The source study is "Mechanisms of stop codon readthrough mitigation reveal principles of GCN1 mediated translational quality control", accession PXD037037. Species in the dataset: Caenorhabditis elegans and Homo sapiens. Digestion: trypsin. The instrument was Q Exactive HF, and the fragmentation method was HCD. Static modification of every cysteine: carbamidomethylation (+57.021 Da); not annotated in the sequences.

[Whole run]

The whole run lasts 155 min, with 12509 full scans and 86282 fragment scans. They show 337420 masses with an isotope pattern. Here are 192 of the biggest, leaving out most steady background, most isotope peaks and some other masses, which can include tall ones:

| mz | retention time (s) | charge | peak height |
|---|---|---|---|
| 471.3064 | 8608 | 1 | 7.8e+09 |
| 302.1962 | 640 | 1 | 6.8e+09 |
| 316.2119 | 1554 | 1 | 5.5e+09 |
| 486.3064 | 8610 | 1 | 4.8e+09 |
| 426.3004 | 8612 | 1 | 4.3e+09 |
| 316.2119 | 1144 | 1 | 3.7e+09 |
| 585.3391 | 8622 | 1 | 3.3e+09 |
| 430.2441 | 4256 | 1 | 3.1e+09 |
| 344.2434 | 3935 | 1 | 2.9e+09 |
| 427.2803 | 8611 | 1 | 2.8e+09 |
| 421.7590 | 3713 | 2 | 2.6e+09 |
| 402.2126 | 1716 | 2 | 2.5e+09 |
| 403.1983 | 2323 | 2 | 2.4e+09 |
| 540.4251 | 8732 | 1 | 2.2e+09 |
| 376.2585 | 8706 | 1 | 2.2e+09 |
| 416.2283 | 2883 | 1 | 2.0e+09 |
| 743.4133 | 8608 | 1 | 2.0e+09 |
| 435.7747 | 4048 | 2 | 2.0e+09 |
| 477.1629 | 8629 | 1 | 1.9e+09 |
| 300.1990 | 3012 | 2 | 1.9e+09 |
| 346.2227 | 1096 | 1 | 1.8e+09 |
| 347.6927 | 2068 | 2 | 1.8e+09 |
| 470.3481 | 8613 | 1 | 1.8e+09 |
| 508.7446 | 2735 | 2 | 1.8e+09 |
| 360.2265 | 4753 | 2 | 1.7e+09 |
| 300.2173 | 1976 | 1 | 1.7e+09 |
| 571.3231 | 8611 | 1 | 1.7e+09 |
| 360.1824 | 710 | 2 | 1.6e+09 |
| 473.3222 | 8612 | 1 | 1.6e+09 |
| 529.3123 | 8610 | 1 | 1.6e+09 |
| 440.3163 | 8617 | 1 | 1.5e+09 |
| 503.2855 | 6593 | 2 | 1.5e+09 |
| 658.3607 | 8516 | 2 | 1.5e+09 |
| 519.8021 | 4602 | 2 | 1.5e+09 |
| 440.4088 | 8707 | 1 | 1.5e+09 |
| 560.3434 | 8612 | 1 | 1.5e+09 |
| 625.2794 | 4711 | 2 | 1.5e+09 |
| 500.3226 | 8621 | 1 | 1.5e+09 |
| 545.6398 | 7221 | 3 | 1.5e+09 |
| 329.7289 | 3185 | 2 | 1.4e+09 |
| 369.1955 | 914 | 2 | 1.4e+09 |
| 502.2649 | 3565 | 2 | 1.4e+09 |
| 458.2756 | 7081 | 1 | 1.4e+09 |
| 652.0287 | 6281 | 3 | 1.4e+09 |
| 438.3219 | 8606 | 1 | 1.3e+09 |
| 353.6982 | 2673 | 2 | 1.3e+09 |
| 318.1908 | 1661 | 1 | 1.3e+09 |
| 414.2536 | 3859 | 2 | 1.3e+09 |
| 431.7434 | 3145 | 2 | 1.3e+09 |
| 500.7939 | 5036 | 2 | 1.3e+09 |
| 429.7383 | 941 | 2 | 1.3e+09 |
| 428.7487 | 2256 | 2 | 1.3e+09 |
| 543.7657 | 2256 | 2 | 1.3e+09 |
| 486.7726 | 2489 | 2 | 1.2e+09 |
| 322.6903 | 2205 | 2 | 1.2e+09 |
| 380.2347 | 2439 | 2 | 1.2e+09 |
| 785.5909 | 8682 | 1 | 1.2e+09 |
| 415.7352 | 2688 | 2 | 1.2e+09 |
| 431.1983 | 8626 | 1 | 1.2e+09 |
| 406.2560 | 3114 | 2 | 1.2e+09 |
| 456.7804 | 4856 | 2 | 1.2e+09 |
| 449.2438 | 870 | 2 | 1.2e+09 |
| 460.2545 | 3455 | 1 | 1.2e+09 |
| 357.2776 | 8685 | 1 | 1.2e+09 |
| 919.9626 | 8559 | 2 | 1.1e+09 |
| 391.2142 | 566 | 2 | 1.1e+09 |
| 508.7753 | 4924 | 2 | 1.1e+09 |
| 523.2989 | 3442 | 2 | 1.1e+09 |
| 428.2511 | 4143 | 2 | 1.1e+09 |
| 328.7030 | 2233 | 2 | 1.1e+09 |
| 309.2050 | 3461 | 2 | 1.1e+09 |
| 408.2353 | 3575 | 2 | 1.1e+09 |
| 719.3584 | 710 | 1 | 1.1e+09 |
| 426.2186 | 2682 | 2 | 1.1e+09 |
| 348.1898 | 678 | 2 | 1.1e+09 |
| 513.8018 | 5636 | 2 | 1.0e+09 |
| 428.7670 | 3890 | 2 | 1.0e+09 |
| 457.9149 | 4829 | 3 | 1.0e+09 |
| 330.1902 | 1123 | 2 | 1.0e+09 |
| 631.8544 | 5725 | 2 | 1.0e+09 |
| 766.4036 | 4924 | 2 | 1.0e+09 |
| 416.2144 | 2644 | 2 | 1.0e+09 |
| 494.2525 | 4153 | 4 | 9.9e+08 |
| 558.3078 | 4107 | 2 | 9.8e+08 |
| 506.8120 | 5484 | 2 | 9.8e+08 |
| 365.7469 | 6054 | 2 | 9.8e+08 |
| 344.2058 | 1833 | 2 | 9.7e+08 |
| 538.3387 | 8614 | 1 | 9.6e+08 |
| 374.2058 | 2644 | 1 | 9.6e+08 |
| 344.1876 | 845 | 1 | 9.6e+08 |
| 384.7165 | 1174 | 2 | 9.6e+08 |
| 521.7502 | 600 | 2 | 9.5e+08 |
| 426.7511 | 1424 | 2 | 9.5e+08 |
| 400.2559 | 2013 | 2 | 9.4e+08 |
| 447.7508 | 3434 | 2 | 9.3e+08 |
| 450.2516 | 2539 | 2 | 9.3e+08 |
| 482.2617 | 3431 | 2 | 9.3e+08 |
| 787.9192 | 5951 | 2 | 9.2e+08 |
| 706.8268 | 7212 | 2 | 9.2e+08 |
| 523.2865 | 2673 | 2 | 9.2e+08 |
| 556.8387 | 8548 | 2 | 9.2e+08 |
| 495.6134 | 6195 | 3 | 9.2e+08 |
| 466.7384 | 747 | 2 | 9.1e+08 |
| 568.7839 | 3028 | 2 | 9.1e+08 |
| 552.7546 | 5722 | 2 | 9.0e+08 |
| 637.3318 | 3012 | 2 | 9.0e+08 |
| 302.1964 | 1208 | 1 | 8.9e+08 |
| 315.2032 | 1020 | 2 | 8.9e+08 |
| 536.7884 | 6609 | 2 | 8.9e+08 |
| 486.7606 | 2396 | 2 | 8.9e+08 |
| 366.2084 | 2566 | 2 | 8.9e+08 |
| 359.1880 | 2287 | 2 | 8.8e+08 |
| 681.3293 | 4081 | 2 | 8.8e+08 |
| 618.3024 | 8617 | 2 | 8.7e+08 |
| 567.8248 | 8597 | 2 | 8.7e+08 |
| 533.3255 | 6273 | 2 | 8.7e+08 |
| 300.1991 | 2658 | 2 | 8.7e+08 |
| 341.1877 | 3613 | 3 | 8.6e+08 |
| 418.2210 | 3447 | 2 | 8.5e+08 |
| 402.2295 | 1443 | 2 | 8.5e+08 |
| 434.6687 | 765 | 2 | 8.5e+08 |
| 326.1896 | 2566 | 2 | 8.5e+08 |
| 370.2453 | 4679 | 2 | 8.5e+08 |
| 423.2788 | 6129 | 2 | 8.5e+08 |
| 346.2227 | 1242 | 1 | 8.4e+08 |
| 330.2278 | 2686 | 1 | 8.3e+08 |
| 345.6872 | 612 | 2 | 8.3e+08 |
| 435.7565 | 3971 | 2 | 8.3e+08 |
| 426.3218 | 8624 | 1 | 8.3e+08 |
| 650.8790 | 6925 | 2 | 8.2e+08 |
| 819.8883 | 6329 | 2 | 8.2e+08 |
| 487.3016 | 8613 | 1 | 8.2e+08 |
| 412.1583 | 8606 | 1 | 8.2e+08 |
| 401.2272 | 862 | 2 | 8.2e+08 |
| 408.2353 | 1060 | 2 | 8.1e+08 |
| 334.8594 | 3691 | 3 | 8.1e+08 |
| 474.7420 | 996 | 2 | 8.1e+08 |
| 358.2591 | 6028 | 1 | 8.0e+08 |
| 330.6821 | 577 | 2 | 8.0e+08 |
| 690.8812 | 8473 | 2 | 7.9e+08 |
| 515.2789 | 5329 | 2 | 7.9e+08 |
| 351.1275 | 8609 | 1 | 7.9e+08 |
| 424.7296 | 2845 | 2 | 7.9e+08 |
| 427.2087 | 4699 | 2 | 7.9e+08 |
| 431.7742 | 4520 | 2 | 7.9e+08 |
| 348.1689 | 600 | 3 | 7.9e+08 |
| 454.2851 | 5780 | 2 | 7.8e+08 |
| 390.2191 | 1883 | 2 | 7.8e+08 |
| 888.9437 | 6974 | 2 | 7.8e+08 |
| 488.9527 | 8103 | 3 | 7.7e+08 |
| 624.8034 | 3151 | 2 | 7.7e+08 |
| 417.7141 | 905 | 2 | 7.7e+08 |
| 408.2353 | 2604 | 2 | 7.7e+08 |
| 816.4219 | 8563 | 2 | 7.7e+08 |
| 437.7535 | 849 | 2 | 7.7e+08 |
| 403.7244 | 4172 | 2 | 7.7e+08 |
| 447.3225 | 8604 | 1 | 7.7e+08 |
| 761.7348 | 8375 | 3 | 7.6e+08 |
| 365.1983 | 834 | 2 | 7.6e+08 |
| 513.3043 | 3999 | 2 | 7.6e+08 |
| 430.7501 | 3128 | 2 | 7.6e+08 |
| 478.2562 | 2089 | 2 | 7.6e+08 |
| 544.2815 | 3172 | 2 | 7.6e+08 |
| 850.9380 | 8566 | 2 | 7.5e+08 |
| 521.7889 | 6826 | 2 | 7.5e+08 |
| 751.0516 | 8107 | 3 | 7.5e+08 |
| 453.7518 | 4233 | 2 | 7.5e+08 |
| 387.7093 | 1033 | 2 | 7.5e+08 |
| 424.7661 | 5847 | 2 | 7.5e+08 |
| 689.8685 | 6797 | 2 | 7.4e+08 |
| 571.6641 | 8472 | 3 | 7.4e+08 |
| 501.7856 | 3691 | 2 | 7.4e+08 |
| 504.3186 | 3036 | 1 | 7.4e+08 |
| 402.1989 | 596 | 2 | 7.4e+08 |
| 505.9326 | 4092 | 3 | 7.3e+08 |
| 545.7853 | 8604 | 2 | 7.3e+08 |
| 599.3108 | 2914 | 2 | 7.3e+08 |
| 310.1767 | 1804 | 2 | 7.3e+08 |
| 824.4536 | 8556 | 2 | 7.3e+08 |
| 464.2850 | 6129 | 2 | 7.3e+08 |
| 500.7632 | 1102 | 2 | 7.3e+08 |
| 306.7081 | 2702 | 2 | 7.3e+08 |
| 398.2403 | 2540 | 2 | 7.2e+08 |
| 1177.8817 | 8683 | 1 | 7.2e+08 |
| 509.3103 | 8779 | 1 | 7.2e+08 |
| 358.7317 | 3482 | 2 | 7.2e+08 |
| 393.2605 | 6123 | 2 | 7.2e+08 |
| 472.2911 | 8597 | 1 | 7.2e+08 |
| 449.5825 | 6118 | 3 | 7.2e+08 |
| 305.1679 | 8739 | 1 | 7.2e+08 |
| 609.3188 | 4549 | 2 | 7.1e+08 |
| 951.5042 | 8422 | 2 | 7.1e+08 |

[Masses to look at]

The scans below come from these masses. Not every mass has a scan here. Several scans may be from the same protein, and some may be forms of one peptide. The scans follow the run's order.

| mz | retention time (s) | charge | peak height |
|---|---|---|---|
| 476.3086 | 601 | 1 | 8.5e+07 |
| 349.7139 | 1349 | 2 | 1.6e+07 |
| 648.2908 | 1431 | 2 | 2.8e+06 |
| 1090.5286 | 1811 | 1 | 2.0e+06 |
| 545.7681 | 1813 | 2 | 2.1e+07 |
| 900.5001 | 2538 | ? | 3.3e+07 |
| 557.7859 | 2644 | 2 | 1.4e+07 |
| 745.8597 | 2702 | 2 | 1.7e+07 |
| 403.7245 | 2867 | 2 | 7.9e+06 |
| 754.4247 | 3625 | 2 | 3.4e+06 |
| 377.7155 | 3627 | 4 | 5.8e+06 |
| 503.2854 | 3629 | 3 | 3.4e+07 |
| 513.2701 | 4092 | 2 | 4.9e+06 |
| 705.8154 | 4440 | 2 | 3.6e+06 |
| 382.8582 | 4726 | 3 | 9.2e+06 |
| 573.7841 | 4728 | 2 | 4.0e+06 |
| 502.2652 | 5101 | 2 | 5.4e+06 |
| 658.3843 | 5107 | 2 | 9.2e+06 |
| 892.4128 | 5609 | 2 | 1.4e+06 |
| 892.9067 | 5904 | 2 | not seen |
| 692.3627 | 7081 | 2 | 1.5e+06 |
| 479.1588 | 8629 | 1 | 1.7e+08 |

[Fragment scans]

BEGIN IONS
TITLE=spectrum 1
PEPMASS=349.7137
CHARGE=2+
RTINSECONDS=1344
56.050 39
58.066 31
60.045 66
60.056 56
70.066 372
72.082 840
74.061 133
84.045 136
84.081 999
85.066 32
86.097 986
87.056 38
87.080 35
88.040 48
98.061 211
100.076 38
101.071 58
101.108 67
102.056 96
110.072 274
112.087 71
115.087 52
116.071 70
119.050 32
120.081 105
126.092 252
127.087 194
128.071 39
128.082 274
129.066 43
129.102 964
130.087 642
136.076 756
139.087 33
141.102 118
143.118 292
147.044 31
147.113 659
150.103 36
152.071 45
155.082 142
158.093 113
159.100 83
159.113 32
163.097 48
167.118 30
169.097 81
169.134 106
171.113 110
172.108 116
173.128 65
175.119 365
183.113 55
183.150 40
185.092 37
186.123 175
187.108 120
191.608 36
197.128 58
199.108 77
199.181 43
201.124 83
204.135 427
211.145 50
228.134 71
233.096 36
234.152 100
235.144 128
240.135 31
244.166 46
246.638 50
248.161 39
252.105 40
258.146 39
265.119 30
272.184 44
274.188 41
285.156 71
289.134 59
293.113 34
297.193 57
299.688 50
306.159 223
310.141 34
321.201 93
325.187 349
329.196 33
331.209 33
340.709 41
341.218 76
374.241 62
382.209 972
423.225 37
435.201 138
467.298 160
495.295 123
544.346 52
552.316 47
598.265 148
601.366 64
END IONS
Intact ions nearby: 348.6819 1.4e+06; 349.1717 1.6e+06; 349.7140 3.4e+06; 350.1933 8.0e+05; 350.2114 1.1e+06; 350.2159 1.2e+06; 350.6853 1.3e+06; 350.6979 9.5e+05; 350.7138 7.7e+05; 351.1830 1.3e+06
Labelled peaks:
* 147.113 = y1 +K
* 204.135 = y2 +G
* 374.241 = y4 +GL
* 169.097 = b2 +AP
* 325.187 = b4 +VG
* 382.209 = b5 +G
* 495.295 = b6 +L
* 552.316 = b7 +G
* 129.102 = y1-18
* 130.087 = y1-17
* 186.123 = y2-18
* 187.108 = y2-17
* 141.102 = a2
* 297.193 = a4
* 467.298 = a6
* 340.709 = precursor-18(2+)
* 228.134 = internal GGL
* 285.156 = internal GGLG
* 70.066 = P immonium
* 72.082 = V immonium
* 84.081 = K-17 immonium
* 86.097 = L/I immonium
* 101.108 = K immonium
Sequences that fit: {"APVGGLGK": "30%"}

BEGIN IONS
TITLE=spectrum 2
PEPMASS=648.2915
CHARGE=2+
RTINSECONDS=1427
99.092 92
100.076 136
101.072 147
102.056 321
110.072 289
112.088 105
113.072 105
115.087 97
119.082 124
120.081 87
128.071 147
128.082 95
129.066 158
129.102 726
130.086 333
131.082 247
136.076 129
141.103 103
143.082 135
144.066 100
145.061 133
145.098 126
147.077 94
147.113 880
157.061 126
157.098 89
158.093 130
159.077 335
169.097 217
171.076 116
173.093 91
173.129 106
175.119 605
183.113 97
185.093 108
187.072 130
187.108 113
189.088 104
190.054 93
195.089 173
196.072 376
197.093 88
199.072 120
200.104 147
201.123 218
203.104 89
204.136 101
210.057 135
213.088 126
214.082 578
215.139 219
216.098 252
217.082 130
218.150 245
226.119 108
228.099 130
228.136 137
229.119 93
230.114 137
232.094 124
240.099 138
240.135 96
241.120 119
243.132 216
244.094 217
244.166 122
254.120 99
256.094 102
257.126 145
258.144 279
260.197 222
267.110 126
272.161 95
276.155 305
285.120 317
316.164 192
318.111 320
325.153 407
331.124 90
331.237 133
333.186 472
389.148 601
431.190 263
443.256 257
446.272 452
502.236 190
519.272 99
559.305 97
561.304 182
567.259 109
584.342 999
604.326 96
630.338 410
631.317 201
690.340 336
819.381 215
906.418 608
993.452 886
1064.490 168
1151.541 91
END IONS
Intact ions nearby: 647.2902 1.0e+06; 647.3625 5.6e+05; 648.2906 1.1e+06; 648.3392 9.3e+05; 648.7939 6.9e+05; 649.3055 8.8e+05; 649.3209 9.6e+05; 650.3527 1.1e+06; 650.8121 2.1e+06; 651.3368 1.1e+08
Labelled peaks:
* 175.119 = y1 +R
* 333.186 = y3 +GT
* 446.272 = y4 +I
* 561.304 = y5 +D
* 690.340 = y6 +E
* 819.381 = y7 +E
* 906.418 = y8 +S
* 993.452 = y9 +S
* 1064.490 = y10 +A
* 145.061 = b2 +GS
* 232.094 = b3 +S
* 158.093 = y1-17
* 316.164 = y3-17
* 567.259 = y11-18(2+)
* 214.082 = b3-18
* 285.120 = b4-18
* 272.161 = internal IGT
* 102.056 = E immonium
* 112.088 = R-17 immonium
Sequences that fit: {"GSSASSEEDIGTR": "99%"}

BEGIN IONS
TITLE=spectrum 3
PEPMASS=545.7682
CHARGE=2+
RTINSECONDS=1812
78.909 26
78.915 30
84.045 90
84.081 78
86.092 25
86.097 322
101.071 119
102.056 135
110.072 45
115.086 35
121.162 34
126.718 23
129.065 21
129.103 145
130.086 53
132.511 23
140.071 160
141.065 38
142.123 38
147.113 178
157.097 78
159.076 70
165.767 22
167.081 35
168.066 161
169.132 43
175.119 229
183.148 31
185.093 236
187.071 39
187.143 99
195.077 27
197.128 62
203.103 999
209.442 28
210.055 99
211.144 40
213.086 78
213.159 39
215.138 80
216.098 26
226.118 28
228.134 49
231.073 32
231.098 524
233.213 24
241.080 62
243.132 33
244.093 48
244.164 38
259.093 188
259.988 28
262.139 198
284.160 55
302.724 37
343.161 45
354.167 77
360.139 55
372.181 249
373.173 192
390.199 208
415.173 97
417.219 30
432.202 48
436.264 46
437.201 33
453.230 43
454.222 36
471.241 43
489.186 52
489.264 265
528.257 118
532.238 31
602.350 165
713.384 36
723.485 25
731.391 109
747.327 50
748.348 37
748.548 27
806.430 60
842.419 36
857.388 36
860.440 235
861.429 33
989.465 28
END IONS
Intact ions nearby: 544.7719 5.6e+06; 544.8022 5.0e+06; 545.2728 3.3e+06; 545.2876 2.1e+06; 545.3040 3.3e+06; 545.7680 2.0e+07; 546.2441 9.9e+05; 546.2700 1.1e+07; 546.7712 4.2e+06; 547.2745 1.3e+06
Labelled peaks:
* 147.113 = y1 +K
* 262.139 = y2 +D
* 390.199 = y3 +Q
* 489.264 = y4 +V
* 602.350 = y5 +I
* 731.391 = y6 +E
* 860.440 = y7 +E
* 989.465 = y8 +E
* 231.098 = b2 +TE
* 360.139 = b3 +E
* 489.186 = b4 +E
* 129.103 = y1-18
* 130.086 = y1-17
* 372.181 = y3-18
* 373.173 = y3-17
* 713.384 = y6-18
* 842.419 = y7-18
* 213.086 = b2-18
* 203.103 = a2
* 213.159 = internal IV
* 215.138 = internal EI-28
* 216.098 = internal QD-28
* 228.134 = internal VQ
* 241.080 = internal EE-18
* 243.132 = internal EI
* 244.093 = internal QD
* 259.093 = internal EE
* 343.161 = internal VQD
* 471.241 = internal EEIV
* 84.045 = E-18 immonium
* 84.081 = K-17 immonium
* 86.097 = L/I immonium
* 101.071 = Q immonium
* 102.056 = E immonium
Sequences that fit: {"TEEEIVQDK": "99%"}

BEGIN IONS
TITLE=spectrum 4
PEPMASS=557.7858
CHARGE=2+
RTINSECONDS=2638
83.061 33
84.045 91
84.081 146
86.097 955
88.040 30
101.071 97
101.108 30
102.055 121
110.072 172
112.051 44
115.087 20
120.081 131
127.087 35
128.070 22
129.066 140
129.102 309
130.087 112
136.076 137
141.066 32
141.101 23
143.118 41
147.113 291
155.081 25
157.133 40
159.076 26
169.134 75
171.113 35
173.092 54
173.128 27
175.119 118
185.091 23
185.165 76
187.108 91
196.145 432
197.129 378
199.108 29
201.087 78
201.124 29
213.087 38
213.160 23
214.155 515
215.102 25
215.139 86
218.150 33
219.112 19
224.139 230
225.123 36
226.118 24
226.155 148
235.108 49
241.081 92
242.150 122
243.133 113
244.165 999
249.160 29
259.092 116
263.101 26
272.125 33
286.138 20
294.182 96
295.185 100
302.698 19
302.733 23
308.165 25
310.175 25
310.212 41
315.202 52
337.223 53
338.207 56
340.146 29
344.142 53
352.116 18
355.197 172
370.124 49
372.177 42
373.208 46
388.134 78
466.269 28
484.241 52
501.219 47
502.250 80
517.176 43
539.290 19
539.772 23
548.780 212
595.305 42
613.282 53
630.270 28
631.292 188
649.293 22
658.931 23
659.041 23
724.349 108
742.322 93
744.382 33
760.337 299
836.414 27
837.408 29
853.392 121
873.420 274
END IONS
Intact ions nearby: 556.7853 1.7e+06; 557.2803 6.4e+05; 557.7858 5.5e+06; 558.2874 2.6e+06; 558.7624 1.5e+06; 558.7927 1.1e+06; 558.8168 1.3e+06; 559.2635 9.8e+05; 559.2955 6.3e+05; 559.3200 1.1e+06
Labelled peaks:
* 147.113 = y1 +K
* 244.165 = y2 +P
* 373.208 = y3 +E
* 502.250 = y4 +E
* 631.292 = y5 +E
* 760.337 = y6 +E
* 873.420 = y7 +I
* 242.150 = b2 +QI
* 129.102 = y1-18
* 130.087 = y1-17
* 226.155 = y2-18
* 355.197 = y3-18
* 484.241 = y4-18
* 613.282 = y5-18
* 742.322 = y6-18
* 224.139 = b2-18
* 225.123 = b2-17
* 337.223 = b3-18
* 338.207 = b3-17
* 466.269 = b4-18
* 595.305 = b5-18
* 724.349 = b6-18
* 853.392 = b7-18
* 101.071 = a1
* 214.155 = a2
* 548.780 = precursor-18(2+)
* 215.139 = internal IE-28
* 241.081 = internal EE-18
* 243.133 = internal IE
* 259.092 = internal EE
* 370.124 = internal EEE-18
* 372.177 = internal IEE
* 388.134 = internal EEE
* 501.219 = internal IEEE
* 517.176 = internal EEEE
* 84.045 = E-18 immonium
* 84.081 = K-17 immonium
* 86.097 = L/I immonium
* 101.108 = K immonium
* 102.055 = E immonium
Sequences that fit: {"QIIEEEEPK": "99%"}

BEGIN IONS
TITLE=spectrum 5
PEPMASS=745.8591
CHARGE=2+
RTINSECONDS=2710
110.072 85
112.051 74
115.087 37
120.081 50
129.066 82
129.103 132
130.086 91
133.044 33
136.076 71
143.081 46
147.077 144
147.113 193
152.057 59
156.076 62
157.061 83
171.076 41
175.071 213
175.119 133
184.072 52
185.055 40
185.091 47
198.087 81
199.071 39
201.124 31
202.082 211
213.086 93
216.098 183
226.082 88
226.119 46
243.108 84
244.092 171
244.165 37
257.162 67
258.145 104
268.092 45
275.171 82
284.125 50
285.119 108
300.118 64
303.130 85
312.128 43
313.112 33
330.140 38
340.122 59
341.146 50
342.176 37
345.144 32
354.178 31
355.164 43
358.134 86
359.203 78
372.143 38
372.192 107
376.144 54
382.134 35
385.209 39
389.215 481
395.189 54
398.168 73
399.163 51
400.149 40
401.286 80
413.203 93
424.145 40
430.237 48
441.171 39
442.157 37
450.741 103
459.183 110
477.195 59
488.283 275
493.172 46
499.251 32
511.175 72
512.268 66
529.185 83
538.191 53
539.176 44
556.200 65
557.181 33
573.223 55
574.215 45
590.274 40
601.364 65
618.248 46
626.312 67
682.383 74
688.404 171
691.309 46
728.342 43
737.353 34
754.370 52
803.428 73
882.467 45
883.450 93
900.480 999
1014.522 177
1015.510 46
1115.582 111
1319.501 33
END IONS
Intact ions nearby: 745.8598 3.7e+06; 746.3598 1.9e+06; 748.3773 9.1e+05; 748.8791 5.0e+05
Labelled peaks:
* 147.113 = y1 +K
* 275.171 = y2 +Q
* 389.215 = y3 +N
* 488.283 = y4 +V
* 601.364 = y5 +L
* 688.404 = y6 +S
* 803.428 = y7 +D
* 900.480 = y8 +P
* 450.741 = y8(2+)
* 1014.522 = y9 +N
* 1115.582 = y10 +T
* 175.071 = b2 +SS
* 376.144 = b4 +SN
* 477.195 = b5 +T
* 129.103 = y1-18
* 130.086 = y1-17
* 257.162 = y2-18
* 258.145 = y2-17
* 372.192 = y3-17
* 882.467 = y8-18
* 883.450 = y8-17
* 499.251 = y9-17(2+)
* 157.061 = b2-18
* 244.092 = b3-18
* 358.134 = b4-18
* 459.183 = b5-18
* 573.223 = b6-18
* 574.215 = b6-17
* 147.077 = a2
* 737.353 = precursor-17(2+)
* 184.072 = internal SN-18
* 185.091 = internal PD-28
* 198.087 = internal NT-18
* 201.124 = internal SL
* 202.082 = internal SN
* 213.086 = internal PD
* 216.098 = internal NT
* 243.108 = internal NQ
* 285.119 = internal SNT-18
* 300.118 = internal PDS
* 303.130 = internal SNT
* 312.128 = internal NTN-18
* 330.140 = internal NTN
* 342.176 = internal VNQ
* 413.203 = internal PDSL
* 512.268 = internal PDSLV
* 626.312 = internal PDSLVN
Sequences that fit: {"SSSNTNPDSLVNQK": "99%"}

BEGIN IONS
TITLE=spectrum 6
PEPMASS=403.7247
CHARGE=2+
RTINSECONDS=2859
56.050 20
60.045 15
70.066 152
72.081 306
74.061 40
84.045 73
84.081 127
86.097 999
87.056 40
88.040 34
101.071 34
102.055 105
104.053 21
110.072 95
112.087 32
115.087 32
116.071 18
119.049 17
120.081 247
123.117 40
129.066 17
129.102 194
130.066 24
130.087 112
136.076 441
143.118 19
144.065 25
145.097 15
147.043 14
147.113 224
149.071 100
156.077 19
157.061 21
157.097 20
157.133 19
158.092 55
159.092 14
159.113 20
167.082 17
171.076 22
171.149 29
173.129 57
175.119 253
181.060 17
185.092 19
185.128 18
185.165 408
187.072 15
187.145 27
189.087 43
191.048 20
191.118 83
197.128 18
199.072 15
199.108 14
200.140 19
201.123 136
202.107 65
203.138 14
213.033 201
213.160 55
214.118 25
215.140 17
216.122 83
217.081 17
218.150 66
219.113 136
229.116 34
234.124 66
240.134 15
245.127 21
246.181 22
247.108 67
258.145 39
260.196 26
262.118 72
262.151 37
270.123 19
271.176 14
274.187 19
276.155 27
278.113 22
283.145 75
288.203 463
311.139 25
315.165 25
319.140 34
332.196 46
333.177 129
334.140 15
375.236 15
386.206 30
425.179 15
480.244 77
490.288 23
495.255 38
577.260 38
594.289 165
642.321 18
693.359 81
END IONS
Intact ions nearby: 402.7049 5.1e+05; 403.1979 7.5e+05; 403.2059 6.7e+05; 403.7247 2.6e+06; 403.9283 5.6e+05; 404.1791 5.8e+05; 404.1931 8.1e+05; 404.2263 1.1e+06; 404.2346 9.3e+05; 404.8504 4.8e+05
Labelled peaks:
* 147.113 = y1 +K
* 276.155 = y2 +E
* 333.177 = y3 +G
* 480.244 = y4 +F
* 594.289 = y5 +N
* 693.359 = y6 +V
* 213.160 = b2 +LV
* 129.102 = y1-18
* 130.087 = y1-17
* 258.145 = y2-18
* 315.165 = y3-18
* 577.260 = y5-17
* 642.321 = b6-18
* 185.165 = a2
* 319.140 = internal NFG
* 334.140 = internal FGE
* 72.081 = V immonium
* 84.045 = E-18 immonium
* 84.081 = K-17 immonium
* 86.097 = L/I immonium
* 87.056 = N immonium
* 102.055 = E immonium
* 120.081 = F immonium
Sequences that fit: {"LVNFGEK": "99%"}

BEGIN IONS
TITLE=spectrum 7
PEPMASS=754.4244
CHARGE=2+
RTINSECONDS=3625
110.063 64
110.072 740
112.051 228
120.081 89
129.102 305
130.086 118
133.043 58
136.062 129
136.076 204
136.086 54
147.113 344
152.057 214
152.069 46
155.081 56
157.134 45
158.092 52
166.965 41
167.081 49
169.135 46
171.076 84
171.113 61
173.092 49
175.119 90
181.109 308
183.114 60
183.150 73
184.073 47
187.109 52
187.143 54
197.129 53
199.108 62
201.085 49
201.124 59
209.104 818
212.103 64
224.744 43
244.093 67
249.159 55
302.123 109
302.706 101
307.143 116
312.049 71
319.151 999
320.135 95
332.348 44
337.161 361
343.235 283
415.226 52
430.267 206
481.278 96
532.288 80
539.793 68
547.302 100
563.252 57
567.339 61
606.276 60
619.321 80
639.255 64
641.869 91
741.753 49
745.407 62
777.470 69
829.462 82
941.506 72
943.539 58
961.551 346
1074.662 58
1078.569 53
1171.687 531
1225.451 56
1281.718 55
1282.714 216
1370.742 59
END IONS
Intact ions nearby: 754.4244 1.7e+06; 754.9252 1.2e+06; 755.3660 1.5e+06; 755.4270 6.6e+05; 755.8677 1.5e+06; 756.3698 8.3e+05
Labelled peaks:
* 147.113 = y1 +K
* 343.235 = y3 +PV
* 430.267 = y4 +S
* 777.470 = y7 +PLH
* 961.551 = y9 +PS
* 481.278 = y9(2+)
* 1171.687 = y11 +PL
* 209.104 = b2 +HA
* 337.161 = b3 +Q
* 547.302 = b5 +PL
* 1078.569 = b10
* 539.793 = b10(2+)
* 129.102 = y1-18
* 130.086 = y1-17
* 943.539 = y9-18
* 1281.718 = y12-18
* 1282.714 = y12-17
* 641.869 = y12-17(2+)
* 319.151 = b3-18
* 320.135 = b3-17
* 181.109 = a2
* 169.135 = internal PV-28
* 197.129 = internal PV
* 532.288 = internal PSPLH
* 619.321 = internal PSPLHS
* 110.072 = H immonium
Sequences that fit: {"HAQPLPSPLHSPVK": "99%"}

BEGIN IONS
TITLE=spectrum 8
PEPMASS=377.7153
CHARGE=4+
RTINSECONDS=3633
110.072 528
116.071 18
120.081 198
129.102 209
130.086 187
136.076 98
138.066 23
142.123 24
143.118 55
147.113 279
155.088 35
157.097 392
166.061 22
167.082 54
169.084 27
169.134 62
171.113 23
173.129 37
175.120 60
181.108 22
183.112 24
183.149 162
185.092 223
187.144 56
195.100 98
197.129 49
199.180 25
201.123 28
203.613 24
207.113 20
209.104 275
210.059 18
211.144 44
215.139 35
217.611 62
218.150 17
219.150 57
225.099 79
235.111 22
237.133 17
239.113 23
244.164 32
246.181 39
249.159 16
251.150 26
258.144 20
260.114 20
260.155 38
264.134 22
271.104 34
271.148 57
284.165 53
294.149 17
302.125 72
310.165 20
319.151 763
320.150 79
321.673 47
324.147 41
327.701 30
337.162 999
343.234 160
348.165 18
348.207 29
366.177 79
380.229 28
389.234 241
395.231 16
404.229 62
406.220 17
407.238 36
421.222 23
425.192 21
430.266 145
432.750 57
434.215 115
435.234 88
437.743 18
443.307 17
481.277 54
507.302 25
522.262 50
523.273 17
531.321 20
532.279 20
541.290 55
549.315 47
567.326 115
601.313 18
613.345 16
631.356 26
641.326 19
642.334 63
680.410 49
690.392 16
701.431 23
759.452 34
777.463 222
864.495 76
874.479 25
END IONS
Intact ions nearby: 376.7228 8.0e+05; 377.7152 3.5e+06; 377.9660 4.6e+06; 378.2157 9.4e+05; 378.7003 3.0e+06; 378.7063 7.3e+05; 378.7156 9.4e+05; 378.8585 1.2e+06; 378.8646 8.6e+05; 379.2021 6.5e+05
The same neutral mass as scan 7, in a different charge state and at about the same time. Recurring here: scan 7's b2, b3, y1, y3, y4, y7 and y9(2+).
Labelled peaks:
* 147.113 = y1 +K
* 246.181 = y2 +V
* 343.234 = y3 +P
* 430.266 = y4 +S
* 567.326 = y5 +H
* 284.165 = y5(2+)
* 680.410 = y6 +L
* 777.463 = y7 +P
* 389.234 = y7(2+)
* 864.495 = y8 +S
* 432.750 = y8(2+)
* 481.277 = y9(2+) +P
* 209.104 = b2 +HA
* 337.162 = b3 +Q
* 169.084 = b3(2+)
* 434.215 = b4 +P
* 217.611 = b4(2+)
* 129.102 = y1-18
* 130.086 = y1-17
* 549.315 = y5-18
* 759.452 = y7-18
* 380.229 = y7-18(2+)
* 319.151 = b3-18
* 181.108 = a2
* 406.220 = a4
* 157.097 = internal PS-28
* 167.082 = internal PS-18
* 169.134 = internal PV-28
* 183.149 = internal PL-28
* 185.092 = internal PS
* 197.129 = internal PV
* 211.144 = internal PL
* 225.099 = internal HS
* 251.150 = internal LH
* 395.231 = internal PLPS
* 421.222 = internal HSPV
* 435.234 = internal SPLH
* 631.356 = internal PLHSPV
* 110.072 = H immonium
Sequences that fit: {"HAQPLPSPLHSPVK": "99%"}

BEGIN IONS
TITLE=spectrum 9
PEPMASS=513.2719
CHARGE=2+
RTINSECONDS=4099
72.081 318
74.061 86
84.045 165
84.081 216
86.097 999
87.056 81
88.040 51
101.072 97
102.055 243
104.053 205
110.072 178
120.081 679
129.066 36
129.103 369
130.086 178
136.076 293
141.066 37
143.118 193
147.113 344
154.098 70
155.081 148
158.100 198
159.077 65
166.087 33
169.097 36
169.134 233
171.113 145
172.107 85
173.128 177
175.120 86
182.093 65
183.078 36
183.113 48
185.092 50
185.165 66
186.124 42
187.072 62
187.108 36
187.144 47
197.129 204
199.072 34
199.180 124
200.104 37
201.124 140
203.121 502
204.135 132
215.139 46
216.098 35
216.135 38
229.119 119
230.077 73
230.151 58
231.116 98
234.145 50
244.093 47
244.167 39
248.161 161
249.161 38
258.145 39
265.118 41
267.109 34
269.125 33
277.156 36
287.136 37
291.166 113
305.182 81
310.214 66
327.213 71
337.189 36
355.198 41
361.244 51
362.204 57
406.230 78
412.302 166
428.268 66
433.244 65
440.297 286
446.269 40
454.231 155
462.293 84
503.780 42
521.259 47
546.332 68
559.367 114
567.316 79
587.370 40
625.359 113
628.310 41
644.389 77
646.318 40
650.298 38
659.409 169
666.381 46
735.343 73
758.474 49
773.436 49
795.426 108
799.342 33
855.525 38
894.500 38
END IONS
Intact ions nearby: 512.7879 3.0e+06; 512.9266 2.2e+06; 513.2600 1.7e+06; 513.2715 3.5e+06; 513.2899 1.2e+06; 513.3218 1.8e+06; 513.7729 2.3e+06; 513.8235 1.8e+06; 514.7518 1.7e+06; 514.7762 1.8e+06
Labelled peaks:
* 147.113 = y1 +K
* 234.145 = y2 +S
* 291.166 = y3 +G
* 454.231 = y4 +Y
* 567.316 = y5 +I
* 666.381 = y6 +V
* 795.426 = y7 +E
* 894.500 = y8 +V
* 231.116 = b2 +MV
* 129.103 = y1-18
* 130.086 = y1-17
* 216.135 = y2-18
* 203.121 = a2
* 72.081 = V immonium
* 84.045 = E-18 immonium
* 84.081 = K-17 immonium
* 86.097 = L/I immonium
* 102.055 = E immonium
* 104.053 = M immonium
* 136.076 = Y immonium
Sequences that fit: {"MVEVIYGSK": "99%"}
Probable second peptide in the scan: VAPVILASQK [z=2] - b2 171.113, y3 362.204, y4 433.244, y6 659.409, y7 758.474, y8 855.525

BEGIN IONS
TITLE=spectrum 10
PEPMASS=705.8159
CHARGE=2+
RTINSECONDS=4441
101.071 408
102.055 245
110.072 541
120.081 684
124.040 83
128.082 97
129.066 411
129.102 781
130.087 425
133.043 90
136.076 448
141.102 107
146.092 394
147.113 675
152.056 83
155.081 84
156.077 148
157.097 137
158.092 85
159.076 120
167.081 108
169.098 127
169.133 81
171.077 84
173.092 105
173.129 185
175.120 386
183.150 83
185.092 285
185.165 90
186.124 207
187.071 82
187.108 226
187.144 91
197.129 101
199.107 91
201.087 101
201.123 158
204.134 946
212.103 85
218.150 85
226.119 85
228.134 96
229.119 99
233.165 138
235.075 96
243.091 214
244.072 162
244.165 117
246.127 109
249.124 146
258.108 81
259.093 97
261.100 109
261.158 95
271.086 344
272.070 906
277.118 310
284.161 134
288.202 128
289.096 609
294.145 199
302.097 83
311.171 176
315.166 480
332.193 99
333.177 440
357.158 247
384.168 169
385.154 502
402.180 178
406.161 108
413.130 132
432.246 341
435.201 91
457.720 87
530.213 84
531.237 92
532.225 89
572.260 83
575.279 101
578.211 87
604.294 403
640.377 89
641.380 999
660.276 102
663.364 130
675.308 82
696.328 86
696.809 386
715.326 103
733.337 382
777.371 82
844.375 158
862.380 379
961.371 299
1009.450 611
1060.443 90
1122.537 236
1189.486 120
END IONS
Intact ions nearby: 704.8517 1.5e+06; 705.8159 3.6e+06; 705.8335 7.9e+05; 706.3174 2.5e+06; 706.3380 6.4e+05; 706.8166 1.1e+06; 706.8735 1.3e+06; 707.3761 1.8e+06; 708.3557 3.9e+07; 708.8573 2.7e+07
Labelled peaks:
* 147.113 = y1 +K
* 204.134 = y2 +G
* 333.177 = y3 +E
* 432.246 = y4 +V
* 604.294 = y6 +GD
* 733.337 = y7 +E
* 862.380 = y8 +E
* 1009.450 = y9 +F
* 1122.537 = y10 +I
* 289.096 = b2 +QC
* 402.180 = b3 +I
* 129.102 = y1-18
* 130.087 = y1-17
* 186.124 = y2-18
* 187.108 = y2-17
* 315.166 = y3-18
* 715.326 = y7-18
* 844.375 = y8-18
* 271.086 = b2-18
* 272.070 = b2-17
* 384.168 = b3-18
* 385.154 = b3-17
* 531.237 = b4-18
* 532.225 = b4-17
* 660.276 = b5-18
* 961.371 = b8-18
* 1060.443 = b9-18
* 1189.486 = b10-18
* 101.071 = a1
* 261.100 = a2
* 696.809 = precursor-18(2+)
* 159.076 = internal EG-28
* 187.071 = internal EG
* 201.123 = internal VE-28
* 229.119 = internal VE
* 233.165 = internal IF-28
* 249.124 = internal FE-28
* 259.093 = internal EE
* 261.158 = internal IF
* 277.118 = internal FE
* 302.097 = internal EGD
* 406.161 = internal FEE
* 102.055 = E immonium
* 120.081 = F immonium
* 133.043 = C(cam) immonium
Sequences that fit: {"QCIFEEGDVEGK": "99%"}

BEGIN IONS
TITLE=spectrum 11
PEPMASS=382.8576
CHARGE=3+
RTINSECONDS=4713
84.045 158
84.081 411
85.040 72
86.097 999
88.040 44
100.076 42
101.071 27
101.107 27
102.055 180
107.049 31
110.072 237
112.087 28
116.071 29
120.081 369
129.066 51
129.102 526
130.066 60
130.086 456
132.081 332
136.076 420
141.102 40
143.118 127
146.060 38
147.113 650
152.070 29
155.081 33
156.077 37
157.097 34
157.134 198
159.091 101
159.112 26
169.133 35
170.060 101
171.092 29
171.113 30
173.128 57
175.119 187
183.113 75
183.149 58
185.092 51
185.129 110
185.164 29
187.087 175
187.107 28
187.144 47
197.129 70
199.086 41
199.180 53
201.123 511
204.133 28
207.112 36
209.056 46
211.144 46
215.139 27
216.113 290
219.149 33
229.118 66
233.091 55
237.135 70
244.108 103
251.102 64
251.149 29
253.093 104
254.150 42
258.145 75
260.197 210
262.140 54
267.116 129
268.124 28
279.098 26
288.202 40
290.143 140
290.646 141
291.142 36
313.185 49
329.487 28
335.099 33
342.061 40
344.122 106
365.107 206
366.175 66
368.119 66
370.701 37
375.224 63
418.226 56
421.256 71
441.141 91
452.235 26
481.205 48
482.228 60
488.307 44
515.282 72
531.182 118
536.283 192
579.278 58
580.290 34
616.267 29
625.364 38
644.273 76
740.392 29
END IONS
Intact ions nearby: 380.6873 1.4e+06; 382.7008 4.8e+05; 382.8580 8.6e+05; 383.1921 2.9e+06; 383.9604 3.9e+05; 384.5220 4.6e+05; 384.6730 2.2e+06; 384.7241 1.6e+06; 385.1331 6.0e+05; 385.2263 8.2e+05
Labelled peaks:
* 147.113 = y1 +K
* 260.197 = y2 +I
* 187.144 = y3(2+) +I
* 488.307 = y4 +D
* 625.364 = y5 +H
* 313.185 = y5(2+)
* 740.392 = y6 +D
* 370.701 = y6(2+)
* 452.235 = y7(2+) +Y
* 244.108 = b2 +GW
* 129.102 = y1-18
* 130.086 = y1-17
* 216.113 = a2
* 366.175 = internal HDI
* 368.119 = internal DHD
* 481.205 = internal DHDI
* 531.182 = internal YDHD
* 84.081 = K-17 immonium
* 86.097 = L/I immonium
* 88.040 = D immonium
* 101.107 = K immonium
* 110.072 = H immonium
* 136.076 = Y immonium
* 159.091 = W immonium
Sequences that fit: {"GWYDHDIIK": "99%"}

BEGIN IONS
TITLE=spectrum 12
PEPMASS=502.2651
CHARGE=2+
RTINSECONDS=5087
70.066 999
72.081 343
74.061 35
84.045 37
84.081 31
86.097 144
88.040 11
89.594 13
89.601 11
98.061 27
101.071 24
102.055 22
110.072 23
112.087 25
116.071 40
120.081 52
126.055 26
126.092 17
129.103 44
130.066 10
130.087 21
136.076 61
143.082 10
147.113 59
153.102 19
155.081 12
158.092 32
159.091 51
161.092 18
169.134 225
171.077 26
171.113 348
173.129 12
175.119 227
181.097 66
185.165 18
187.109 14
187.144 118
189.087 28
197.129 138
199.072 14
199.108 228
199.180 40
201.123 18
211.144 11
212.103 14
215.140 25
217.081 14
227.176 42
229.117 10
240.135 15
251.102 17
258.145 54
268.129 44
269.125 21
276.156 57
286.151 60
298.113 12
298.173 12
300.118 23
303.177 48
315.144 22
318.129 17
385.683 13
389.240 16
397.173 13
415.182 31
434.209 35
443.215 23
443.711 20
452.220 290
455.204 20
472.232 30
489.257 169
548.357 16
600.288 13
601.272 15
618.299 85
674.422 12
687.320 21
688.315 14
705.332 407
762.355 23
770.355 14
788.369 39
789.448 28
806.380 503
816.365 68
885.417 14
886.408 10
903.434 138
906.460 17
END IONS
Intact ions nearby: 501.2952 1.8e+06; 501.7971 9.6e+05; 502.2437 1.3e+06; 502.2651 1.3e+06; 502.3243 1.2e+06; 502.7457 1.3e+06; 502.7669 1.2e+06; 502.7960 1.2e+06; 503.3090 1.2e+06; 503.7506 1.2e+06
Labelled peaks: none
Sequences that fit: none found

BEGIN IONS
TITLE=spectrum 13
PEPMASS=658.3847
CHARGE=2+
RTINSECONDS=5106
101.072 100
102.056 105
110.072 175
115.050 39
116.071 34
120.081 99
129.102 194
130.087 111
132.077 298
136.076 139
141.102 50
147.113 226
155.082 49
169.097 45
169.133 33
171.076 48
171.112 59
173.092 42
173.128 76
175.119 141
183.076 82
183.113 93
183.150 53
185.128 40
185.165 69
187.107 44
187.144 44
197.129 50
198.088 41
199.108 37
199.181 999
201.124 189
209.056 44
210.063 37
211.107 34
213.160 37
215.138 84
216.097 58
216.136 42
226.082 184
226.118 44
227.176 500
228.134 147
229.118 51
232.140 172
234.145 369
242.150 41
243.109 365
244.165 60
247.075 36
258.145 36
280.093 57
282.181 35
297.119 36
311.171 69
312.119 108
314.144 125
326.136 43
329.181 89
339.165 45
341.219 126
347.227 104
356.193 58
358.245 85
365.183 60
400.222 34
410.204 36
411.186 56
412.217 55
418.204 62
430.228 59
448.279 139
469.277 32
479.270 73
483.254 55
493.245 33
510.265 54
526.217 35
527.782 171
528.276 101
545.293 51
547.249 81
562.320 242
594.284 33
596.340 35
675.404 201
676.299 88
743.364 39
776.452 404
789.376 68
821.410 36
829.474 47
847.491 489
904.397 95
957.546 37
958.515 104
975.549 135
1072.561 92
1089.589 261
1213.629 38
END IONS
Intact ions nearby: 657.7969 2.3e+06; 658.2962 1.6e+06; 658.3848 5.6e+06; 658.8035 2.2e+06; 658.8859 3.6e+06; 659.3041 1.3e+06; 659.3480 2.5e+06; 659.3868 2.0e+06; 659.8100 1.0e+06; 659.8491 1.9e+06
Labelled peaks:
* 147.113 = y1 +K
* 234.145 = y2 +S
* 347.227 = y3 +I
* 448.279 = y4 +T
* 562.320 = y5 +N
* 675.404 = y6 +L
* 776.452 = y7 +T
* 847.491 = y8 +A
* 975.549 = y9 +Q
* 1089.589 = y10 +N
* 227.176 = b2 +LL
* 341.219 = b3 +N
* 469.277 = b4 +Q
* 129.102 = y1-18
* 130.087 = y1-17
* 216.136 = y2-18
* 829.474 = y8-18
* 957.546 = y9-18
* 958.515 = y9-17
* 479.270 = y9-18(2+)
* 1072.561 = y10-17
* 199.181 = a2
* 155.082 = internal AT-18
* 173.092 = internal AT
* 173.128 = internal IS-28
* 183.113 = internal IS-18
* 187.144 = internal TL-28
* 197.129 = internal TL-18
* 198.088 = internal NT-18
* 201.124 = internal IS
* 215.138 = internal TL
* 216.097 = internal NT
* 228.134 = internal LN
* 243.109 = internal NQ
* 311.171 = internal TLN-18
* 314.144 = internal NQA
* 329.181 = internal TLN
* 356.193 = internal LNQ
* 400.222 = internal ATLN
* 430.228 = internal TLNT
* 101.072 = Q immonium
Sequences that fit: {"LLNQATLNTISK": "99%"}

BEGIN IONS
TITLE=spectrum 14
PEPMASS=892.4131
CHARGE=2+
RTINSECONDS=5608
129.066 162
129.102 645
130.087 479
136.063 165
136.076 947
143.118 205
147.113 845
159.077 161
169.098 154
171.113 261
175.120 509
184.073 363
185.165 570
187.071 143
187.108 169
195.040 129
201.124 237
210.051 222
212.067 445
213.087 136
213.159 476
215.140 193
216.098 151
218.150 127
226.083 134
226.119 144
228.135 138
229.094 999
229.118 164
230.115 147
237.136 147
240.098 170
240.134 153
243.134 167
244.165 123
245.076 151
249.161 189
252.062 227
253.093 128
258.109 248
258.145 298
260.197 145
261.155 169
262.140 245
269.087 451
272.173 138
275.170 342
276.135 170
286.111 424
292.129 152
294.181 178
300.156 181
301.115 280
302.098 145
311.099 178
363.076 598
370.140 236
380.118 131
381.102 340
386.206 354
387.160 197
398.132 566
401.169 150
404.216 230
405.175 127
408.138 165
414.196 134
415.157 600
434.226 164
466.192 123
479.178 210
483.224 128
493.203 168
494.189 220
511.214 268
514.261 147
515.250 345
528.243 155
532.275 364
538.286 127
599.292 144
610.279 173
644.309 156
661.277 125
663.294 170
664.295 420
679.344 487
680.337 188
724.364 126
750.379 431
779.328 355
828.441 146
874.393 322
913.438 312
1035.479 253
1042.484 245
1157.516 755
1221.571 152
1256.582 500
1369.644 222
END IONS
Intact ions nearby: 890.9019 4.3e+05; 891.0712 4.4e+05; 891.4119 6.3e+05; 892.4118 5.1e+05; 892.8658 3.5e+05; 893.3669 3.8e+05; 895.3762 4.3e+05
Labelled peaks:
* 147.113 = y1 +K
* 275.170 = y2 +Q
* 404.216 = y3 +E
* 532.275 = y4 +Q
* 679.344 = y5 +F
* 750.379 = y6 +A
* 913.438 = y7 +Y
* 1042.484 = y8 +E
* 1157.516 = y9 +D
* 1256.582 = y10 +V
* 1369.644 = y11 +L
* 229.094 = b2 +NN
* 286.111 = b3 +G
* 415.157 = b4 +E
* 528.243 = b5 +L
* 129.102 = y1-18
* 130.087 = y1-17
* 258.145 = y2-17
* 386.206 = y3-18
* 514.261 = y4-18
* 515.250 = y4-17
* 212.067 = b2-17
* 269.087 = b3-17
* 398.132 = b4-17
* 511.214 = b5-17
* 610.279 = b6-17
* 387.160 = a4
* 159.077 = internal GE-28
* 185.165 = internal LV-28
* 187.071 = internal GE
* 213.159 = internal LV
* 215.140 = internal EL-28
* 230.115 = internal QE-28
* 240.098 = internal QE-18
* 243.134 = internal EL
* 245.076 = internal DE
* 258.109 = internal QE
* 276.135 = internal FQ
* 300.156 = internal GEL
* 301.115 = internal NGE
* 405.175 = internal FQE
* 408.138 = internal DEY
* 414.196 = internal NGEL
* 479.178 = internal DEYA
* 136.076 = Y immonium
Sequences that fit: {"NNGELVDEYAFQEQK": "99%"}

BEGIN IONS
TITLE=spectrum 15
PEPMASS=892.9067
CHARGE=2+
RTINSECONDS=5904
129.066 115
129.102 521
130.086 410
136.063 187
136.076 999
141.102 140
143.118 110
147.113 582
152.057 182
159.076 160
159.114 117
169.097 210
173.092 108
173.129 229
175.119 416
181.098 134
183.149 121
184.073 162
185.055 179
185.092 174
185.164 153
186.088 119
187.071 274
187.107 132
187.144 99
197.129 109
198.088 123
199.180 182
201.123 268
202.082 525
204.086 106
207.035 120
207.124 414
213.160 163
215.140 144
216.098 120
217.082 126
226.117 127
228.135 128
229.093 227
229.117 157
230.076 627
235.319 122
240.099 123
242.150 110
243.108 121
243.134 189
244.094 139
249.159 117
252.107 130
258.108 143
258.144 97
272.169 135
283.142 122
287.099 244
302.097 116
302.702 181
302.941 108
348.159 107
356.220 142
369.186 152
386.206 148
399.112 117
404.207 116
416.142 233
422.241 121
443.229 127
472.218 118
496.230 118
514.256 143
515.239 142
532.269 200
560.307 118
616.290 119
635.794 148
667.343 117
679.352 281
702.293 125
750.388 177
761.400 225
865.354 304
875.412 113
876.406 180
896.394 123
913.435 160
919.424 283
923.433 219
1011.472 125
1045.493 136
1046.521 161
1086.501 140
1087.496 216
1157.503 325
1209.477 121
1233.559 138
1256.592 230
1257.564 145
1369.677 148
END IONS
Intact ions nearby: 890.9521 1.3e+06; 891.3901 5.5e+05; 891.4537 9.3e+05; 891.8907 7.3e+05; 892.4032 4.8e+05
Relative to scan 14, the neutral mass is about 0.99 Da heavier. The peaks in common include scan 14's y1, y3, y4, y5, y6, y7, y9 and y10. Shifted by that mass: that scan's b2 to 230.076, b3 to 287.099, b4 to 416.142.
Labelled peaks:
* 147.113 = y1 +K
* 404.207 = y3 +EQ
* 532.269 = y4 +Q
* 679.352 = y5 +F
* 750.388 = y6 +A
* 913.435 = y7 +Y
* 1157.503 = y9 +DE
* 1256.592 = y10 +V
* 1369.677 = y11 +L
* 230.076 = b2 +NN(+0.98)
* 287.099 = b3 +G
* 416.142 = b4 +E
* 129.102 = y1-18
* 130.086 = y1-17
* 258.144 = y2-17
* 386.206 = y3-18
* 514.256 = y4-18
* 515.239 = y4-17
* 399.112 = b4-17
* 202.082 = a2
* 302.097 = internal N(+0.98)GE
* 136.076 = Y immonium
Sequences that fit: {"NN(+0.98)GELVDEYAFQEQK": "90%", "N(+0.98)NGELVDEYAFQEQK": "10%"}

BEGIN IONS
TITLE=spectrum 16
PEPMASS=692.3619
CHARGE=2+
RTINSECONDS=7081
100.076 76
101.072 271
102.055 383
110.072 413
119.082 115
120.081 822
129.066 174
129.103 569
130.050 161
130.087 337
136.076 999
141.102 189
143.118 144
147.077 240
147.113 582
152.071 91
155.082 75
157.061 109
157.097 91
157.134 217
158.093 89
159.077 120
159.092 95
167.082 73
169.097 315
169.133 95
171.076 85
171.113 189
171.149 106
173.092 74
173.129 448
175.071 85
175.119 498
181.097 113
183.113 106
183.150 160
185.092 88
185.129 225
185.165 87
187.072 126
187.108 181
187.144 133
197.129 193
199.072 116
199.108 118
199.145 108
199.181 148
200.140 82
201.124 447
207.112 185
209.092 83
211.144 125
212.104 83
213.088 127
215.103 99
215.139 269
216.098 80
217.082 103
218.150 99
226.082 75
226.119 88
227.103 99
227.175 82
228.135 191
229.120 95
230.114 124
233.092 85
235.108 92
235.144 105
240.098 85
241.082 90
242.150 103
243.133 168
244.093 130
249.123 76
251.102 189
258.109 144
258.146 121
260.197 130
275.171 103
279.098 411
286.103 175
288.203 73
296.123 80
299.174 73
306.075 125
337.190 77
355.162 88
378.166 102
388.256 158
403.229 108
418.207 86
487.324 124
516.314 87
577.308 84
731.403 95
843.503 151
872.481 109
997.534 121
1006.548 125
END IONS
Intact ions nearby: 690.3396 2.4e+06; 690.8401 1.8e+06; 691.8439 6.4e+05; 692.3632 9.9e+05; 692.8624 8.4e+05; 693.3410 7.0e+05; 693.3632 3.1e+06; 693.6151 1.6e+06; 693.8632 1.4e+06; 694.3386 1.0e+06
Labelled peaks:
* 147.113 = y1 +K
* 260.197 = y2 +L
* 388.256 = y4 +GA
* 487.324 = y5 +V
* 279.098 = b2 +YD
* 378.166 = b3 +V
* 129.103 = y1-18
* 130.087 = y1-17
* 251.102 = a2
* 102.055 = E immonium
* 136.076 = Y immonium
Sequences that fit: {"YDVYGEAVVGALK": "95%"}

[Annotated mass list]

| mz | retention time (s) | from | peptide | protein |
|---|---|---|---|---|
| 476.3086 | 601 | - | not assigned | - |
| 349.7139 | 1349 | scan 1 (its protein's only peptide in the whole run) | APVGGLGK (only a guess) | UBE3A, if the peptide is right (rests on one peptide) |
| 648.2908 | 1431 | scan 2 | GSSASSEEDIGTR | lin-33 |
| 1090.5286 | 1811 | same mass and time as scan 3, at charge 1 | TEEEIVQDK | lin-33 |
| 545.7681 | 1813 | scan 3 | TEEEIVQDK | lin-33 |
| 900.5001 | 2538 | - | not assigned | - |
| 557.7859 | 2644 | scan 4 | QIIEEEEPK | lact-3 |
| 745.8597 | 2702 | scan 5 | SSSNTNPDSLVNQK | lin-33 |
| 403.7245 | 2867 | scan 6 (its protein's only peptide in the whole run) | LVNFGEK | T20B12.7 (rests on one peptide) |
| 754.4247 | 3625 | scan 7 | HAQPLPSPLHSPVK | lin-33 |
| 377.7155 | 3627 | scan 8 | HAQPLPSPLHSPVK | lin-33 |
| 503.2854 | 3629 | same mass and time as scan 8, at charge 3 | HAQPLPSPLHSPVK | lin-33 |
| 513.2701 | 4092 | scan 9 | MVEVIYGSK | ech-8 |
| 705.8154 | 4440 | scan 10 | QCIFEEGDVEGK | C44C10.9 |
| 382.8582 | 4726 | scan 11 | GWYDHDIIK | Multicopper oxidase (Q19687) |
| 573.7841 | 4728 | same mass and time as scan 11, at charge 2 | GWYDHDIIK | Multicopper oxidase (Q19687) |
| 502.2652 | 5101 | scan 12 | not assigned | - |
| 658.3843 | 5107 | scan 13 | LLNQATLNTISK | lact-3 |
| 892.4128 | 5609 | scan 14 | NNGELVDEYAFQEQK | C44C10.9 |
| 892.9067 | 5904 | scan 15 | NN(+0.98)GELVDEYAFQEQK (site uncertain) | C44C10.9 |
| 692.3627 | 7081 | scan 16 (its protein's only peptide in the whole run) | YDVYGEAVVGALK | prmt-5 (rests on one peptide) |
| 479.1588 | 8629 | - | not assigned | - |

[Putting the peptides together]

- Scans 2, 3, 5, 7 and 8: 4 peptides of Ras-associating domain-containing protein (lin-33, Q9TYQ5). These scans cover residues 8-16, 38-65 and 87-99 of its 243 residues.
- Scans 4 and 13: 2 peptides of Beta-lactamase-related domain-containing protein (lact-3, Q21569). These scans cover residues 173-181 and 330-341 of its 431 residues.
- Scans 10, 14 and 15: 2 peptides of CX domain-containing protein (C44C10.9, A4UVK2). These scans cover residues 23-34 and 116-130 of its 234 residues.